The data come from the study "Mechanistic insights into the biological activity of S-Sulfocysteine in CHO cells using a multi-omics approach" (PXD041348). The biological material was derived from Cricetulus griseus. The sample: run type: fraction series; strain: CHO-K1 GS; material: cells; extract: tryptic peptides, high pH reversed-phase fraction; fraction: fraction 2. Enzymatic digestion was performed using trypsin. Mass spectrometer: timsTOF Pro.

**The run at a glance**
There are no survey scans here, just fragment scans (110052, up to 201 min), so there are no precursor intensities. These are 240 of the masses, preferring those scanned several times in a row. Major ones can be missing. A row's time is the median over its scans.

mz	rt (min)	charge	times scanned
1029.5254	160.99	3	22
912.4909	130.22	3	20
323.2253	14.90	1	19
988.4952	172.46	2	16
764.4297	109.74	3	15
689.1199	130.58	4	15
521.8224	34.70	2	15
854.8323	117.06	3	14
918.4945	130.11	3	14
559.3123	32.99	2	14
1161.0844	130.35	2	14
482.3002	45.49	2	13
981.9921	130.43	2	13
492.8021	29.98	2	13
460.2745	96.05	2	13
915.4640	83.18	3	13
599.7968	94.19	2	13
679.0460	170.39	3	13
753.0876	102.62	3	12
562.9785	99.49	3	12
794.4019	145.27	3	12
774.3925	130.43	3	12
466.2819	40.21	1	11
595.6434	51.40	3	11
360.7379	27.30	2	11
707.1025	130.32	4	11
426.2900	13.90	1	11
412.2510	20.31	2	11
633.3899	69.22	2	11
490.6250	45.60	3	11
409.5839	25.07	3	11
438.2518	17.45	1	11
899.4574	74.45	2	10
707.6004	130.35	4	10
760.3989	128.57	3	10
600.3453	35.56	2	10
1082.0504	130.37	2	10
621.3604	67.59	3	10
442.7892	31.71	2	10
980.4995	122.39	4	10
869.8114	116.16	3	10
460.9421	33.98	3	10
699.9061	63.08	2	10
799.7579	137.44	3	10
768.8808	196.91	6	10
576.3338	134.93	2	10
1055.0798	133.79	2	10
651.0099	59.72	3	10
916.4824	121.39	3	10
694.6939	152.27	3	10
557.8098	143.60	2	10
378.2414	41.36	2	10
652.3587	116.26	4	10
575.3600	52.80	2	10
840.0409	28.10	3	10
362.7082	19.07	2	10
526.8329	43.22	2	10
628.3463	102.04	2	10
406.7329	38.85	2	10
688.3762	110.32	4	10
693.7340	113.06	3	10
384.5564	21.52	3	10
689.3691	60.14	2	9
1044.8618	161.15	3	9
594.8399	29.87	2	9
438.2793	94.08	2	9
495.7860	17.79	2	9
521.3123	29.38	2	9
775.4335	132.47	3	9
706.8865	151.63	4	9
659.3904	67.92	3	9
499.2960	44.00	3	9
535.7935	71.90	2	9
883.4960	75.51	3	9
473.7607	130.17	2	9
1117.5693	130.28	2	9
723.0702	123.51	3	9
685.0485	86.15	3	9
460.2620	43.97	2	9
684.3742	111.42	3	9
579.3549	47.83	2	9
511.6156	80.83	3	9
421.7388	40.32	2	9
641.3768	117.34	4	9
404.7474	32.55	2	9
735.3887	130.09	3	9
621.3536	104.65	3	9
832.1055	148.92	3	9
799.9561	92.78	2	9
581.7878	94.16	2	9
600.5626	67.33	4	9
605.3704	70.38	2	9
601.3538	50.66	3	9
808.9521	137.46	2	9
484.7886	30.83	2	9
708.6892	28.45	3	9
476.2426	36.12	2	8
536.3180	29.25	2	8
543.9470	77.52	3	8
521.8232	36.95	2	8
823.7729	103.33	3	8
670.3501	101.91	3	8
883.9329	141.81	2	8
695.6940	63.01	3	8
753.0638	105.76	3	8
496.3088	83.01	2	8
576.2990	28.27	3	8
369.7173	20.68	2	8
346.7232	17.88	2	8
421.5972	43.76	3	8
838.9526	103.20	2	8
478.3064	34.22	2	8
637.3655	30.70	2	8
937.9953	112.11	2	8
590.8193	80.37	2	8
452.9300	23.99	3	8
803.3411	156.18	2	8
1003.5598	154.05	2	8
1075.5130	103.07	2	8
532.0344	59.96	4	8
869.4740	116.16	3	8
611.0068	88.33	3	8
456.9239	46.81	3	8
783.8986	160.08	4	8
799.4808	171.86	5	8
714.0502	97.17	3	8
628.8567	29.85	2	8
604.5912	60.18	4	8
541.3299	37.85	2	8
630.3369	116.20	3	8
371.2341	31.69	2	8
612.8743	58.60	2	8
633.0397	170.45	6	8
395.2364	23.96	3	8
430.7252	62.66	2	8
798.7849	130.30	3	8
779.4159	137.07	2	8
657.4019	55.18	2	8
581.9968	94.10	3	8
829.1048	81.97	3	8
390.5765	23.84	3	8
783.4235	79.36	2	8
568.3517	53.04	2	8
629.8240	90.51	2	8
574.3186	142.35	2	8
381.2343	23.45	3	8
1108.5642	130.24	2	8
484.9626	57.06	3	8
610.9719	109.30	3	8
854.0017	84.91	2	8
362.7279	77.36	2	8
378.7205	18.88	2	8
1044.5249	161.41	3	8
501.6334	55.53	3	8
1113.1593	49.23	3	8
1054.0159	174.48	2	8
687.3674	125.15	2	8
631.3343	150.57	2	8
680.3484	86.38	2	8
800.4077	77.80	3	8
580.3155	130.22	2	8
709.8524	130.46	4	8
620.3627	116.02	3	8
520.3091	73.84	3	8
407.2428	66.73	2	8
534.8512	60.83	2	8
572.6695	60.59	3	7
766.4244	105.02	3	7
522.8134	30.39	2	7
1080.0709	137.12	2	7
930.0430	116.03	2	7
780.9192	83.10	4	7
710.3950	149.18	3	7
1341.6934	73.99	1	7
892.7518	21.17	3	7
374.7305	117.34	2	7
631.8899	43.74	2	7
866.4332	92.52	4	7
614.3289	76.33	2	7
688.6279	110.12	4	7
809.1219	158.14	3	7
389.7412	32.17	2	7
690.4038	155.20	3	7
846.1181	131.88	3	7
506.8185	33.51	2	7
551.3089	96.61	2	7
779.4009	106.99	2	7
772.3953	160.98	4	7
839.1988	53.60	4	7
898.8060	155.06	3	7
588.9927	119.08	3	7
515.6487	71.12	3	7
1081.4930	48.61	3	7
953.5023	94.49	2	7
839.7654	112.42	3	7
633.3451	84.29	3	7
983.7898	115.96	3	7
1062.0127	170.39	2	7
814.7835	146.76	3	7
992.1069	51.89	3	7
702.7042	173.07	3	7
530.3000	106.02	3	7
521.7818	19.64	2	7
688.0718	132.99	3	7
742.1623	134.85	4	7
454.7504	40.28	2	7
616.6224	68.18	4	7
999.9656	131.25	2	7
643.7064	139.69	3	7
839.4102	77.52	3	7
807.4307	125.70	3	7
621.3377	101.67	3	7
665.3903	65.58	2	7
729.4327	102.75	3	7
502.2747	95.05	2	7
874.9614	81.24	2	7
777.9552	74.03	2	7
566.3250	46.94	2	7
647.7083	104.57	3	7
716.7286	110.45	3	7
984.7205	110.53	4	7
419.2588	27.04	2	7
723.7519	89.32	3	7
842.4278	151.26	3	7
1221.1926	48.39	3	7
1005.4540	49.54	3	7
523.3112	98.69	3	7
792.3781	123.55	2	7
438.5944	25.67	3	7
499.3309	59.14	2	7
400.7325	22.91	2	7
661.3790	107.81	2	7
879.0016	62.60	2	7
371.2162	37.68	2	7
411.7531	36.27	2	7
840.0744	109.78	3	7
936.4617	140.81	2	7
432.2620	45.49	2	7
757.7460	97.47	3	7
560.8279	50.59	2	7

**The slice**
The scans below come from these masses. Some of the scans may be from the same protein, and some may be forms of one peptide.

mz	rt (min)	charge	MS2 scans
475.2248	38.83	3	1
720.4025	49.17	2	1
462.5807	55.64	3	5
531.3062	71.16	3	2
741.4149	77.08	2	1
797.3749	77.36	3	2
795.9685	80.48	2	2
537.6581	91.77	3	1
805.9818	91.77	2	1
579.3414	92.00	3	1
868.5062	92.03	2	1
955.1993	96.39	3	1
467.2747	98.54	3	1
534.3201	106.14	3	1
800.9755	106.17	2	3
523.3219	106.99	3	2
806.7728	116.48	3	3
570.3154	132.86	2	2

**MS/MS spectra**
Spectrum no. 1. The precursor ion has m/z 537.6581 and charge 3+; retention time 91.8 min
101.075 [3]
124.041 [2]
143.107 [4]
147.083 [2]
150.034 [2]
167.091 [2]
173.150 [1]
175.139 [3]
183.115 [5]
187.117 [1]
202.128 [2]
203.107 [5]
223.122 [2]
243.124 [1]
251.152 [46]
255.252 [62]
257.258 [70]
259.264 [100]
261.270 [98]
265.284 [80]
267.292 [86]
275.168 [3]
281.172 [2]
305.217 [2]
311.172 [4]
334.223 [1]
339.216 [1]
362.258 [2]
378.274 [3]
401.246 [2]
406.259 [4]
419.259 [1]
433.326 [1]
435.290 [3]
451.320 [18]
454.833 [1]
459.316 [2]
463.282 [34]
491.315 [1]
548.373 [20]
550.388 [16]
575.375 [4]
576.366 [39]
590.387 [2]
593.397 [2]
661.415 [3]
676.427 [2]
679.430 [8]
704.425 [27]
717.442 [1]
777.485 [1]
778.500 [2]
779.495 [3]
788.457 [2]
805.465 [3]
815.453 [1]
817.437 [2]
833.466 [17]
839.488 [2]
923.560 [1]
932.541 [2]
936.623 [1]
Peak labels:
y_1 +K(tmtpro) 451.320
y_2 +V 550.388
y_3 +E 679.430
y_4 +V 778.500
b_1 +(tmtpro)-T 406.259
b_2 +G 463.282
b_3 +L 576.366
b_4 +Q 704.425
b_5 +E 833.466
b_6 +V 932.541
y_3-H2O 661.415
b_5-H2O 815.453
a_2 435.290
a_3 548.373
a_4 676.427
Peptide: (tmtpro)-TGLQEVEVK(tmtpro) (high)

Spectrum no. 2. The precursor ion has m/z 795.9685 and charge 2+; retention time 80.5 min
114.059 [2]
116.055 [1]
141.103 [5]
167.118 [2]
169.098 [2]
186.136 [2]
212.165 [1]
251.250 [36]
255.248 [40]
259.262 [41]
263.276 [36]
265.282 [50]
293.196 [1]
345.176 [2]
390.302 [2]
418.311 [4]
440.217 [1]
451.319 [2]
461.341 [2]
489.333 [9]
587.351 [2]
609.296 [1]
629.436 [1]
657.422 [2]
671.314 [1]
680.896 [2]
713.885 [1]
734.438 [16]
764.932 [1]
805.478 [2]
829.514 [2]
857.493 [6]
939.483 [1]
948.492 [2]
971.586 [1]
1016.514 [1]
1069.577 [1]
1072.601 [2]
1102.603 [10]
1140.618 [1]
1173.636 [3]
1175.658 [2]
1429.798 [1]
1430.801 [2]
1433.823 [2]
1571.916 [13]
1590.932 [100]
Peak labels:
y_1 +K(tmtpro) 451.319
y_4 +PDA 734.438
y_5 +A 805.478
y_8 +PAE 1102.603
y_9 +A 1173.636
b_2 +(tmtpro)-IA 489.333
b_4 +PA 657.422
b_6 +EA 857.493
b_8 +PD 1069.577
b_9 +A 1140.618
a_1 390.302
a_2 461.341
precursor 1590.932
Peptide: (tmtpro)-IAPAEAPDAK(tmtpro) (fairly high)

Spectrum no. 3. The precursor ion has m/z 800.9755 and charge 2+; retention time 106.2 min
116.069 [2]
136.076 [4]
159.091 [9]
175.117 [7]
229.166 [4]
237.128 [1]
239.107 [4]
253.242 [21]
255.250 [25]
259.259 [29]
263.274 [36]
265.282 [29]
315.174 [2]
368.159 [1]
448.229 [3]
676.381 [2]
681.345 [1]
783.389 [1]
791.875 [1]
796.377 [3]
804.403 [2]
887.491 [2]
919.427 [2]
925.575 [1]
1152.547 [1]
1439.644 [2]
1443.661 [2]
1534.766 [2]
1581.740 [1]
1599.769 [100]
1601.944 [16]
Peak labels:
y_5 925.575
b_3 +(tmtpro)-LEE 676.381
Y immonium 136.076
Peptide: (tmtpro)-LEEPYLTK(tmtpro) (low)
Further peaks fit a co-eluting peptide: (tmtpro)-NFDDIQDSWR (2+, m/z 800.39): y_1 175.117, y_3 448.229, b_4 796.377, y_6 804.403, y_7 919.427, b_7 1152.547

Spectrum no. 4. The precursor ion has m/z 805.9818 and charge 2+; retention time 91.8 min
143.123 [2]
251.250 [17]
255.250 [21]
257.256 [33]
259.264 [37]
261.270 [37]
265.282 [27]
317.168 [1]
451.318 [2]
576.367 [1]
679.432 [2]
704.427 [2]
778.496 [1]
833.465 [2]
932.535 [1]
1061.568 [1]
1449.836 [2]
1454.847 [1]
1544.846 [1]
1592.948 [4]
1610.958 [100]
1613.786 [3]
Same neutral mass as scan 1, at another charge and at about the same time. Recurring here: scan 1's b_3, b_4, b_5, b_6, y_1, y_3 and y_4.
Peak labels:
y_1 +K(tmtpro) 451.318
y_3 +EV 679.432
y_4 +V 778.496
b_3 +(tmtpro)-TGL 576.367
b_4 +Q 704.427
b_5 +E 833.465
b_6 +V 932.535
b_7 +E 1061.568
precursor 1610.958
Peptide: (tmtpro)-TGLQEVEVK(tmtpro) (fairly high)

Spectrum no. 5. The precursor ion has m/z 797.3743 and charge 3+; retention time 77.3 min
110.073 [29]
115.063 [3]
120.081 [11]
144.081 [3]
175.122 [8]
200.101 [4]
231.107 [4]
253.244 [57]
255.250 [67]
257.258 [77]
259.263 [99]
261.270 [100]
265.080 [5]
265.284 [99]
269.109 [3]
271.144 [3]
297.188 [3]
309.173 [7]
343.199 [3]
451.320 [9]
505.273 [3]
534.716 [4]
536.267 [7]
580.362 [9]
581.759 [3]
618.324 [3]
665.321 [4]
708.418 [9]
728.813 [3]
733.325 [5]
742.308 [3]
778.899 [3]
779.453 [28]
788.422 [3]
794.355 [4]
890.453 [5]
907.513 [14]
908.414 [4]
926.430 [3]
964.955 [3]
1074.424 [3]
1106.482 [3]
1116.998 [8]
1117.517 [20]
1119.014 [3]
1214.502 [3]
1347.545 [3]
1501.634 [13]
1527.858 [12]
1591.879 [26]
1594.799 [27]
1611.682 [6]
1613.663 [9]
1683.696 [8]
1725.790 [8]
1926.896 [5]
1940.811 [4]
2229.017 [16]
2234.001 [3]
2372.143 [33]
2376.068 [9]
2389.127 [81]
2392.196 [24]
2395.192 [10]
Peak labels:
y_1 +K(tmtpro) 451.320
y_2 +E 580.362
y_3 +Q 708.418
y_4 +A 779.453
y_5 +Q 907.513
y_11 1725.790
b_3 +(tmtpro)-C(cam)AE 665.321
b_4 +E 794.355
b_5 +N 908.414
b_9++ 742.308
b_10 +Q 1611.682
H immonium 110.073
F immonium 120.081
Peptide: (tmtpro)-C(cam)AEENC(cam)FMHQAQEK(tmtpro) (fairly high)

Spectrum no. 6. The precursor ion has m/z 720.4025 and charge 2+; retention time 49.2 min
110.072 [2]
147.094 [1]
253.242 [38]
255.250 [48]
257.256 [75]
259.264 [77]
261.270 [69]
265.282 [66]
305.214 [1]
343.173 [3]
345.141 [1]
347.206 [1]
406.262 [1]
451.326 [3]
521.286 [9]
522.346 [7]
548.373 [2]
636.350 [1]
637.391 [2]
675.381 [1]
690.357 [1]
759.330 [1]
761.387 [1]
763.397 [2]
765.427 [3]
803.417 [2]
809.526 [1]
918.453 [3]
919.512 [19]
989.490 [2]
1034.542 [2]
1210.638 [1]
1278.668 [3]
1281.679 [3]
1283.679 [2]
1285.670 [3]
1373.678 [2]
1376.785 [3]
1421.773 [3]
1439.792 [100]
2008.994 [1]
Peak labels:
y_1 +K(tmtpro) 451.326
y_3 +DA 637.391
y_6 +PGQ 919.512
y_7 +D 1034.542
b_1 +(tmtpro)-T 406.262
b_2 +D 521.286
b_5 +PGQ 803.417
b_6 +D 918.453
b_7 +A 989.490
precursor 1439.792
cleaved tag 305.214
Peptide: (tmtpro)-TDPGQDAK(tmtpro) (fairly high)

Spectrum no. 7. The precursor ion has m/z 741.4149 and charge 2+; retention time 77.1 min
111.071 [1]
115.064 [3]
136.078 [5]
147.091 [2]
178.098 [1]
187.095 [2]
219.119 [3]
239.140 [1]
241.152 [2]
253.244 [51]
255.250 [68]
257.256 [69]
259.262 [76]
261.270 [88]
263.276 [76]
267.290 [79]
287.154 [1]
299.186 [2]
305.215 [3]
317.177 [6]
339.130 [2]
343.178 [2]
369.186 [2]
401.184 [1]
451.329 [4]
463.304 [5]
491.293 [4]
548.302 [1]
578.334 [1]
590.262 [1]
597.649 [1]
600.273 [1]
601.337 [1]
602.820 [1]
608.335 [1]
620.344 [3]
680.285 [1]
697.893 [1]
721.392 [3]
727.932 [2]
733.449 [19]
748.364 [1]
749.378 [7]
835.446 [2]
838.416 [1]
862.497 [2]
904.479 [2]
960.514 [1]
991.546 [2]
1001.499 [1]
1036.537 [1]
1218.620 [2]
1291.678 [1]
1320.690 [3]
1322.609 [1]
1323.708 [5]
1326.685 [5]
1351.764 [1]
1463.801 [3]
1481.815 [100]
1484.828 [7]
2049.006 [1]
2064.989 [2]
Peak labels:
y_4 733.449
y_5 +E 862.497
y_6 +E 991.546
b_1 +(tmtpro)-W 491.293
b_2 +E 620.344
b_3 +E 749.378
a_1 463.304
a_3 721.392
cleaved tag 305.215
Peptide: (tmtpro)-WEEPGQK(tmtpro) (fairly high)

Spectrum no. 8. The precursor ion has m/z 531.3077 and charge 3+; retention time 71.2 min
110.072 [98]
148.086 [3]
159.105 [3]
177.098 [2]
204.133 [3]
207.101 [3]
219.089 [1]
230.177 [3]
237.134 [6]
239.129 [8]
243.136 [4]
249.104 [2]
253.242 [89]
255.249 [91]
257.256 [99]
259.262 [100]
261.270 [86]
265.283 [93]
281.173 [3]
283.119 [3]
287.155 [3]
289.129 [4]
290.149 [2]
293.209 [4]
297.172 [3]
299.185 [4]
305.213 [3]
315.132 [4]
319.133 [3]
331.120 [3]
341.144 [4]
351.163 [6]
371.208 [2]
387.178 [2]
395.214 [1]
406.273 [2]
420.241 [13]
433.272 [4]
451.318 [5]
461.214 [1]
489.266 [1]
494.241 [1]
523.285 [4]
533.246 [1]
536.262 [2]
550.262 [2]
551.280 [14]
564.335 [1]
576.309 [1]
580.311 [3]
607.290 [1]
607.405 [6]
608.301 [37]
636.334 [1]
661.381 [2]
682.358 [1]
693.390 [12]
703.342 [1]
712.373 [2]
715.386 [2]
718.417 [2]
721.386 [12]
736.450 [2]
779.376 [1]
Peak labels: -
Peptide: unknown

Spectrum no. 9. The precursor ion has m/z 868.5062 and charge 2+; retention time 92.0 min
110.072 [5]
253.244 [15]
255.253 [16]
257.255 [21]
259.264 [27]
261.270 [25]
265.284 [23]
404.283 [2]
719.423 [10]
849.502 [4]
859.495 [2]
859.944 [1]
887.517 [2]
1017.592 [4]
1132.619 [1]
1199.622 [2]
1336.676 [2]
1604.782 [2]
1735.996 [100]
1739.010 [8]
Peak labels:
y_5 849.502
y_7 +PA 1017.592
y_8 +D 1132.619
b_1 +(tmtpro)-V 404.283
b_4 +SID 719.423
b_6 +PA 887.517
Peptide: (tmtpro)-VSIDPAPETAK(tmtpro) (fairly high)

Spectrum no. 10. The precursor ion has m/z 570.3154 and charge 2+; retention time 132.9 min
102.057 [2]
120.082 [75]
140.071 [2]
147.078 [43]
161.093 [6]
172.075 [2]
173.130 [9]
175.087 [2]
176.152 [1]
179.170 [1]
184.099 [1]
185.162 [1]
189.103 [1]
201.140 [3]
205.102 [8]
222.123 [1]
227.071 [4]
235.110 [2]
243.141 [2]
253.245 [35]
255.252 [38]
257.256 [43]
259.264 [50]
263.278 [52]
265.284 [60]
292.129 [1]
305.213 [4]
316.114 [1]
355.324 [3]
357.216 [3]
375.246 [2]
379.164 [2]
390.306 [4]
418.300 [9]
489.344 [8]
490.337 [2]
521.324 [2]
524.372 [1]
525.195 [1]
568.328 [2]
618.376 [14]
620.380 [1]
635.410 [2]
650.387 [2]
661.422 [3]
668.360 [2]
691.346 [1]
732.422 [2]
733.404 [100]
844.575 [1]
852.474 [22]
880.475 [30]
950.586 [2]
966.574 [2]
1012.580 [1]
Peak labels:
y_1 +Q 147.078
b_1 +(tmtpro)-L 418.300
b_2 +A 489.344
b_3 +E 618.376
b_4 +D 733.404
b_5 +F 880.475
a_1 390.306
int. AED 316.114
F immonium 120.082
cleaved tag 305.213
Peptide: (tmtpro)-LAEDFLQ (fairly high)

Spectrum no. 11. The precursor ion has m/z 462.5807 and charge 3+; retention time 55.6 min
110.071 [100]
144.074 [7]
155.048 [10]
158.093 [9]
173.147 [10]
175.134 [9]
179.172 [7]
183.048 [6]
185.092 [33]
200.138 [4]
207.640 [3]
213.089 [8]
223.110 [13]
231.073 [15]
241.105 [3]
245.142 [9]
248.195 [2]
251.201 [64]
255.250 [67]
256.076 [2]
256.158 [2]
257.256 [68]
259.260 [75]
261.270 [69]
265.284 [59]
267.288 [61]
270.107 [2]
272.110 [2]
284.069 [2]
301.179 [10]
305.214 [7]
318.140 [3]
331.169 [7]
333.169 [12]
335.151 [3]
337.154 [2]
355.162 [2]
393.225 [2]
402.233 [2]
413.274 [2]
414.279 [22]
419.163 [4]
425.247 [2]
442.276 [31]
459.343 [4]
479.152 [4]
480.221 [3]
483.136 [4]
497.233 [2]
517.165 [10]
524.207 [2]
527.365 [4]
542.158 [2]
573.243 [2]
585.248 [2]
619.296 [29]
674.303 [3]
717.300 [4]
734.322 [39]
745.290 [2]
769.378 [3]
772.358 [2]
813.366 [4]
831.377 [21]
Peak labels:
y_2 +C(cam)R 335.151
y_5 +GNI 619.296
y_6 +D 734.322
y_7 +P 831.377
b_1 +(tmtpro)-H 442.276
y_1-NH3 158.093
y_6-NH3 717.300
y_7-H2O 813.366
a_1 414.279
a_2 527.365
int. PDG 270.107
int. PDGNI 497.233
H immonium 110.071
cleaved tag 305.214
Peptide: (tmtpro)-HLPDGNIC(cam)R (high)

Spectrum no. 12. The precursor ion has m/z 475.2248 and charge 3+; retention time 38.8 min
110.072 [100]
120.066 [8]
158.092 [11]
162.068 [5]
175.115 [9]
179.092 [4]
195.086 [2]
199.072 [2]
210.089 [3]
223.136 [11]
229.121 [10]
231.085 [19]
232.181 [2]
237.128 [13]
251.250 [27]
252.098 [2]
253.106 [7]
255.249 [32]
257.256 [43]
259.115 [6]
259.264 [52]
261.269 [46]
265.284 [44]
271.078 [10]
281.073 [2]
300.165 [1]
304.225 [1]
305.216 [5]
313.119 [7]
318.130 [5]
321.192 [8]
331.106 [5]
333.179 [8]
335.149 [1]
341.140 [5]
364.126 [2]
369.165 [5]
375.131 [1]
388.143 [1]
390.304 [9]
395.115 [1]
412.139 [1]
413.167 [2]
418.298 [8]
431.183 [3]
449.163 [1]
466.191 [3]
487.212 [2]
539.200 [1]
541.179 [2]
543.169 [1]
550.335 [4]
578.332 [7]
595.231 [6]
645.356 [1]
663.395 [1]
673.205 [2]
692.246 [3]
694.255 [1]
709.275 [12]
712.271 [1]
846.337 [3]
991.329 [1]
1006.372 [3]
Peak labels:
y_2 +C(cam)R 335.149
y_3 +M 466.191
y_4 +E 595.231
y_5 +N 709.275
y_6 +H 846.337
y_7 +C(cam) 1006.372
b_1 +(tmtpro)-L 418.298
b_2 +C(cam) 578.332
y_1-NH3 158.092
y_3-NH3 449.163
y_5-NH3 692.246
a_1 390.304
a_2 550.335
int. NEM 375.131
int. C(cam)HN 412.139
int. C(cam)HNE 541.179
H immonium 110.072
cleaved tag 305.216
Peptide: (tmtpro)-LC(cam)HNEMC(cam)R (high)

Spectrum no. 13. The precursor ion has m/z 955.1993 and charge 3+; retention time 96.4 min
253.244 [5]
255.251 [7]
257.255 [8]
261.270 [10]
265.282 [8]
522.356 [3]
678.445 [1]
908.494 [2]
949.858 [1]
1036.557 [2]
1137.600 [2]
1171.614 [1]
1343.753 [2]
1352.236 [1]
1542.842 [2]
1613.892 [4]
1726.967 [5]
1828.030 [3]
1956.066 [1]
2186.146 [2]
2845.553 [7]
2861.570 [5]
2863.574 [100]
Peak labels:
y_2 +AK(tmtpro) 522.356
y_4 +GV 678.445
y_6 +DD 908.494
y_7 +Q 1036.557
y_8 +T 1137.600
b_10 1343.753
b_12 +AQ 1542.842
b_13 +A 1613.892
b_14 +L 1726.967
b_15 +T 1828.030
b_16 +Q 1956.066
b_18 +DD 2186.146
b_20++ +GV 1171.614
precursor 2863.574
Peptide: (tmtpro)-RVPVVTQGSDAQALTQDDGVAK(tmtpro) (fairly high)

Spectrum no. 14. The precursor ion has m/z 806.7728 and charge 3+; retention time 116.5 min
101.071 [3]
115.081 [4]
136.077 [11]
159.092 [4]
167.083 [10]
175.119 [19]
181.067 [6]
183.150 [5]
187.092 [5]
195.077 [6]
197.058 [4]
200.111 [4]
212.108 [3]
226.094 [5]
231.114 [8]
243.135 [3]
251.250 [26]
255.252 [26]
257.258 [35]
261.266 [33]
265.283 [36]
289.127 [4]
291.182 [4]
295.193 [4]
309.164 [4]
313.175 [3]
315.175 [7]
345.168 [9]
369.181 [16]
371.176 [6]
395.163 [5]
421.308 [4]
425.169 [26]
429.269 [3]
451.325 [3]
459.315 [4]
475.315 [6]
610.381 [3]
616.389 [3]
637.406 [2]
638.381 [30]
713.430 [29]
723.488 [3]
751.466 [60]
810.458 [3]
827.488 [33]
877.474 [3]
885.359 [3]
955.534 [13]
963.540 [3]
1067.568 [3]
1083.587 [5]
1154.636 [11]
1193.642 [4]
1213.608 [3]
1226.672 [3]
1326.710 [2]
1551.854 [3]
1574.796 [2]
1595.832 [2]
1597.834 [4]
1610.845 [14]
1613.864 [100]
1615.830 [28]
Peak labels:
y_1 +R 175.119
y_5 616.389
y_6 +P 713.430
y_7 +N 827.488
y_8 +Q 955.534
y_9 +Q 1083.587
y_10 +A 1154.636
y_12 +TA 1326.710
b_2 +(tmtpro)-VA 475.315
b_3 +Y 638.381
b_4 +I 751.466
b_6 +PD 963.540
b_8 +ET 1193.642
y_7-NH3 810.458
b_12-NH3 1574.796
a_3 610.381
Q immonium 101.071
Y immonium 136.077
Peptide: (tmtpro)-VAYIPDETAAQQNPSLQLR (high)

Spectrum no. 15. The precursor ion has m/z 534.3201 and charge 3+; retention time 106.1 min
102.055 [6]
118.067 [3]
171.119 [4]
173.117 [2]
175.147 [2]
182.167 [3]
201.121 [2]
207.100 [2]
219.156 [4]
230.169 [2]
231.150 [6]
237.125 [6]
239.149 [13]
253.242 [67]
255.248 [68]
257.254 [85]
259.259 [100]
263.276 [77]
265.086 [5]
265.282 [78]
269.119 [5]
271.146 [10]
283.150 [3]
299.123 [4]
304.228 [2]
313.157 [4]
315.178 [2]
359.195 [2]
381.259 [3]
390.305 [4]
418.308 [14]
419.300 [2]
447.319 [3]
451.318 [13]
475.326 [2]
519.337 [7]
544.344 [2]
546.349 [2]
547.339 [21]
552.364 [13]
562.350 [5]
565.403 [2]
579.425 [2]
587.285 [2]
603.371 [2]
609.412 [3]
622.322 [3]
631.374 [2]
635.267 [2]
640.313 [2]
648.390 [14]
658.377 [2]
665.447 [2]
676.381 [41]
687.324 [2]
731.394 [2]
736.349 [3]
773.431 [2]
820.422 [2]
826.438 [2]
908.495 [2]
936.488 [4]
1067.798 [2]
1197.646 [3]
Peak labels:
y_1 +K(tmtpro) 451.318
y_2 +T 552.364
y_3 +L 665.447
b_2 +(tmtpro)-LE 547.339
b_3 +E 676.381
b_4 +P 773.431
b_5 +Y 936.488
b_3-H2O 658.377
a_1 390.305
a_2 519.337
a_3 648.390
a_5 908.495
E immonium 102.055
Peptide: (tmtpro)-LEEPYLTK(tmtpro) (high)

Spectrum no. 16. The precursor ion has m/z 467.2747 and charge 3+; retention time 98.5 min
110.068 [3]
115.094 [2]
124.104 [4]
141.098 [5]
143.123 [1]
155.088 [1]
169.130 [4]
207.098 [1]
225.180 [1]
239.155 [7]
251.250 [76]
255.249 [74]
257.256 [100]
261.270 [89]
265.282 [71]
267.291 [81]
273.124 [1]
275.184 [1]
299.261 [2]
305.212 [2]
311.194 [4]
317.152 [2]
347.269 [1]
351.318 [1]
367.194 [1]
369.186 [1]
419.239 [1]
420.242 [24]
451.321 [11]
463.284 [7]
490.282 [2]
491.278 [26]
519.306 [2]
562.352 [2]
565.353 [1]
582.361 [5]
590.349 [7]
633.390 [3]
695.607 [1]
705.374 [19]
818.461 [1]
Peak labels:
y_1 +K(tmtpro) 451.321
y_2 +M 582.361
b_1 +(tmtpro)-D 420.242
b_2 +A 491.278
b_3 +V 590.349
b_4 +D 705.374
b_5 +L 818.461
a_2 463.284
a_3 562.352
Peptide: (tmtpro)-DAVDLMK(tmtpro) (high)

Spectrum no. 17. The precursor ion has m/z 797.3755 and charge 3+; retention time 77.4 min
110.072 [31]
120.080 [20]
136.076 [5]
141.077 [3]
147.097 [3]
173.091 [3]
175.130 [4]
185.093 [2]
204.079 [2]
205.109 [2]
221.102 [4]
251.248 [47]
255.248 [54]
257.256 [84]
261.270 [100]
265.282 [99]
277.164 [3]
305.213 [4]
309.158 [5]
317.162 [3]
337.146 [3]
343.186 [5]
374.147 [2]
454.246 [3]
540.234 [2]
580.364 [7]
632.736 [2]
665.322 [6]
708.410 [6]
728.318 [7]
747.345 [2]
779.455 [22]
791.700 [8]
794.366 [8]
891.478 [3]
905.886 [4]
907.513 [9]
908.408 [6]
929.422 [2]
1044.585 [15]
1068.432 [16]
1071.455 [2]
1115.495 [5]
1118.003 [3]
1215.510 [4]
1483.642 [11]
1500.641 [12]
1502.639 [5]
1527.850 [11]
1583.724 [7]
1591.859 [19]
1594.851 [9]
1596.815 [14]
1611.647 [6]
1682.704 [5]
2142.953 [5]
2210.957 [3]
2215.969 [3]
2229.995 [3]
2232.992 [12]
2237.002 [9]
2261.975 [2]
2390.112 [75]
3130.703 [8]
Same precursor as scan 5 and at about the same time. Recurring here: scan 5's b_3, b_4, b_5, b_10, y_2, y_3, y_4 and y_5.
Peak labels:
y_2 +EK(tmtpro) 580.364
y_3 +Q 708.410
y_4 +A 779.455
y_5 +Q 907.513
y_6 +H 1044.585
b_3 +(tmtpro)-C(cam)AE 665.322
b_4 +E 794.366
b_5 +N 908.408
b_6 +C(cam) 1068.432
b_7 +F 1215.510
b_10 +MHQ 1611.647
b_11 +A 1682.704
b_12++ +Q 905.886
precursor-NH3+++ 791.700
precursor 2390.112
H immonium 110.072
F immonium 120.080
cleaved tag 305.213
Peptide: (tmtpro)-C(cam)AEENC(cam)FMHQAQEK(tmtpro) (high)

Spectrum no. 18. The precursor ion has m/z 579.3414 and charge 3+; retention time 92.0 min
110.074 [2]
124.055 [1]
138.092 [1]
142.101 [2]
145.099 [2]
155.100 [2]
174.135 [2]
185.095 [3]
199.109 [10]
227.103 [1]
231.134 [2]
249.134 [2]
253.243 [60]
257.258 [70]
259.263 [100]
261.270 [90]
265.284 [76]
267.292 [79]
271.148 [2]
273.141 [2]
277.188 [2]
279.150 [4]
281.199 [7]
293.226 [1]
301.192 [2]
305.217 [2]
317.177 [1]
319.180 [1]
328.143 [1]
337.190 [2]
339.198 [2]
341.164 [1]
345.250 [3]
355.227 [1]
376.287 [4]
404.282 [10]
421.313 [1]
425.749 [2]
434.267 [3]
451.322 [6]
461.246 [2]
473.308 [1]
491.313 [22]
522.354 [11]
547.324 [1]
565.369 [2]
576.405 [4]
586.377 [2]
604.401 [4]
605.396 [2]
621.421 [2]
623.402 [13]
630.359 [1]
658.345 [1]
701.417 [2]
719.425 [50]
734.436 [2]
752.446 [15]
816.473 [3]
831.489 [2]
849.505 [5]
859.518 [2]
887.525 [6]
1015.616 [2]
The same neutral mass as scan 9, at another charge and at about the same time. The peaks in common include that scan's b_1, b_4, b_6 and y_5.
Peak labels:
y_1 +K(tmtpro) 451.322
y_2 +A 522.354
y_3 +T 623.402
y_4 +E 752.446
y_5 +P 849.505
b_1 +(tmtpro)-V 404.282
b_2 +S 491.313
b_3 +I 604.401
b_4 +D 719.425
b_5 +P 816.473
b_6 +A 887.525
y_3-H2O 605.396
y_4-H2O 734.436
y_5-H2O 831.489
y_10-NH3++ 658.345
b_2-H2O 473.308
b_3-H2O 586.377
b_4-H2O 701.417
a_1 376.287
a_3 576.405
a_6 859.518
Peptide: (tmtpro)-VSIDPAPETAK(tmtpro) (high)

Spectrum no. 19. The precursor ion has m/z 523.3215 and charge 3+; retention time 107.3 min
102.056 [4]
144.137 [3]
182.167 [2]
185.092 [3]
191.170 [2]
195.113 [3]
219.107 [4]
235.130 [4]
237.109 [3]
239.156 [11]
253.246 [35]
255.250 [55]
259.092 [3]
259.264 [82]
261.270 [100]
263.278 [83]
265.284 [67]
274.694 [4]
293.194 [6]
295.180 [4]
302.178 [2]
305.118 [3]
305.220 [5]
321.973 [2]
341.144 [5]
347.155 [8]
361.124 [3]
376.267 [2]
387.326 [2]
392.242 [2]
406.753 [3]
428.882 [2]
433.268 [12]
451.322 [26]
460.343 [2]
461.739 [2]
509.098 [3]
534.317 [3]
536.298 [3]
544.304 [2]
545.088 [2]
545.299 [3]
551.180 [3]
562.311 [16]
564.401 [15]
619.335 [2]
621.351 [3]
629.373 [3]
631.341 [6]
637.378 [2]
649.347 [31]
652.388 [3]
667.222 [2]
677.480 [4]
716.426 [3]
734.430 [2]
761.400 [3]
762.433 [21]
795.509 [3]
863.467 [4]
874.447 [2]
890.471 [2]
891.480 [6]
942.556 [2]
Peak labels:
y_1 +K(tmtpro) 451.322
y_2 +I 564.401
y_3 +L 677.480
b_1 +(tmtpro)-Q 433.268
b_2 +E 562.311
b_3 +S 649.347
b_4 +L 762.433
b_5 +E 891.480
b_2-H2O 544.304
b_2-NH3 545.299
b_3-H2O 631.341
b_5-NH3 874.447
a_2 534.317
a_3 621.351
a_4 734.430
E immonium 102.056
Peptide: (tmtpro)-QESLELIK(tmtpro) (high)

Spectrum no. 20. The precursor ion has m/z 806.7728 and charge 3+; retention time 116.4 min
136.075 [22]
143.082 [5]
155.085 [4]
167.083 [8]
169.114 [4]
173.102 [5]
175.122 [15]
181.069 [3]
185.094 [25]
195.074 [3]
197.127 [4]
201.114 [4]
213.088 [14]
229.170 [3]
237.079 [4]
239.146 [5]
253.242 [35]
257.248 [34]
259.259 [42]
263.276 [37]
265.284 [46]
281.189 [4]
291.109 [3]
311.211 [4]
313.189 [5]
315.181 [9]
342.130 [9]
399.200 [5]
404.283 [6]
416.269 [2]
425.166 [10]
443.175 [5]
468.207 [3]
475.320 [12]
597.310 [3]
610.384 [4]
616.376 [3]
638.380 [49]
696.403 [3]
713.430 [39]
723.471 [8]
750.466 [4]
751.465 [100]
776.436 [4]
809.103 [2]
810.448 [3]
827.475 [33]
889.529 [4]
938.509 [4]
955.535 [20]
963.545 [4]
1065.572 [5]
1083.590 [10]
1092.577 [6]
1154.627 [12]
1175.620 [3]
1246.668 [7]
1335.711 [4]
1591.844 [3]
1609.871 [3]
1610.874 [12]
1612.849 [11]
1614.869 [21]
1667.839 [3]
Same precursor as scan 14 and at about the same time. The peaks in common include scan 14's b_6, y_1, y_5, y_6, y_7, y_8, y_9 and y_10.
Peak labels:
y_1 +R 175.122
y_5 616.376
y_6 +P 713.430
y_7 +N 827.475
y_8 +Q 955.535
y_9 +Q 1083.590
y_10 +A 1154.627
y_15 1667.839
b_1 +(tmtpro)-V 404.283
b_2 +A 475.320
b_3 +Y 638.380
b_4 +I 751.465
b_6 +PD 963.545
b_7 +E 1092.577
b_10 +TAA 1335.711
b_12 +QQ 1591.844
y_6-NH3 696.403
y_7-NH3 810.448
y_8-NH3 938.509
y_9-H2O 1065.572
b_8-H2O 1175.620
b_9-H2O 1246.668
a_3 610.384
a_4 723.471
int. AA 143.082
int. PS-H2O 167.083
int. PS 185.094
int. PD 213.088
int. PDE 342.130
int. AAQQ 399.200
int. PDET 443.175
Y immonium 136.075
Peptide: (tmtpro)-VAYIPDETAAQQNPSLQLR (high)

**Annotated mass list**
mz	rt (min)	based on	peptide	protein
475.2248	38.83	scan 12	(tmtpro)-LC(cam)HNEMC(cam)R	Complement C3 (A0A8C2LJN1)
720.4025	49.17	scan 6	(tmtpro)-TDPGQDAK(tmtpro)	Complement C3 (A0A8C2LJN1)
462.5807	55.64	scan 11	(tmtpro)-HLPDGNIC(cam)R	Bphl
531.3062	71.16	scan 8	unknown	-
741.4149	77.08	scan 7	(tmtpro)-WEEPGQK(tmtpro)	Complement C3 (A0A8C2LJN1)
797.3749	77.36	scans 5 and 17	(tmtpro)-C(cam)AEENC(cam)FMHQAQEK(tmtpro)	Complement C3 (A0A8C2LJN1)
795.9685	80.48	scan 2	(tmtpro)-IAPAEAPDAK(tmtpro)	Igf2bp3
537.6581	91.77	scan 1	(tmtpro)-TGLQEVEVK(tmtpro)	Complement C3 (A0A8C2LJN1)
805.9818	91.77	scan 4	(tmtpro)-TGLQEVEVK(tmtpro)	Complement C3 (A0A8C2LJN1)
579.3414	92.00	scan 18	(tmtpro)-VSIDPAPETAK(tmtpro)	Complement C3 (A0A8C2LJN1)
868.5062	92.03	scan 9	(tmtpro)-VSIDPAPETAK(tmtpro)	Complement C3 (A0A8C2LJN1)
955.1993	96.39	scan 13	(tmtpro)-RVPVVTQGSDAQALTQDDGVAK(tmtpro)	Complement C3 (A0A8C2LJN1)
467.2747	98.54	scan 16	(tmtpro)-DAVDLMK(tmtpro)	Bphl
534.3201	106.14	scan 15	(tmtpro)-LEEPYLTK(tmtpro)	Complement C3 (A0A8C2LJN1)
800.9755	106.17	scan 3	(tmtpro)-LEEPYLTK(tmtpro) (uncertain)	Complement C3 (A0A8C2LJN1), if the peptide is right
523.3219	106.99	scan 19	(tmtpro)-QESLELIK(tmtpro)	Complement C3 (A0A8C2LJN1)
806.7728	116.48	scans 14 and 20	(tmtpro)-VAYIPDETAAQQNPSLQLR	Igf2bp3
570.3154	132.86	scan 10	(tmtpro)-LAEDFLQ	Bphl

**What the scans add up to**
- Scans 1, 4, 5, 6, 7, 9, 12, 13, 15, 17, 18 and 19: 9 peptides of Complement C3 (C3, A0A8C2LJN1). These scans cover residues 387-408, 479-486, 906-914, 1044-1051, 1203-1210, 1221-1227, 1368-1378 and 1508-1529 of its 1666 residues. Scan 3 may belong here too.
- Scans 2, 14 and 20: 2 peptides of Insulin-like growth factor 2 mRNA binding protein 3 (Igf2bp3, A0A8C2M2G3). These scans cover residues 151-169 and 441-450 of its 579 residues.
- Scans 10, 11 and 16: 3 peptides of Biphenyl hydrolase like (Bphl, G3IEG5). These scans cover residues 120-126, 218-226 and 285-291 of its 291 residues.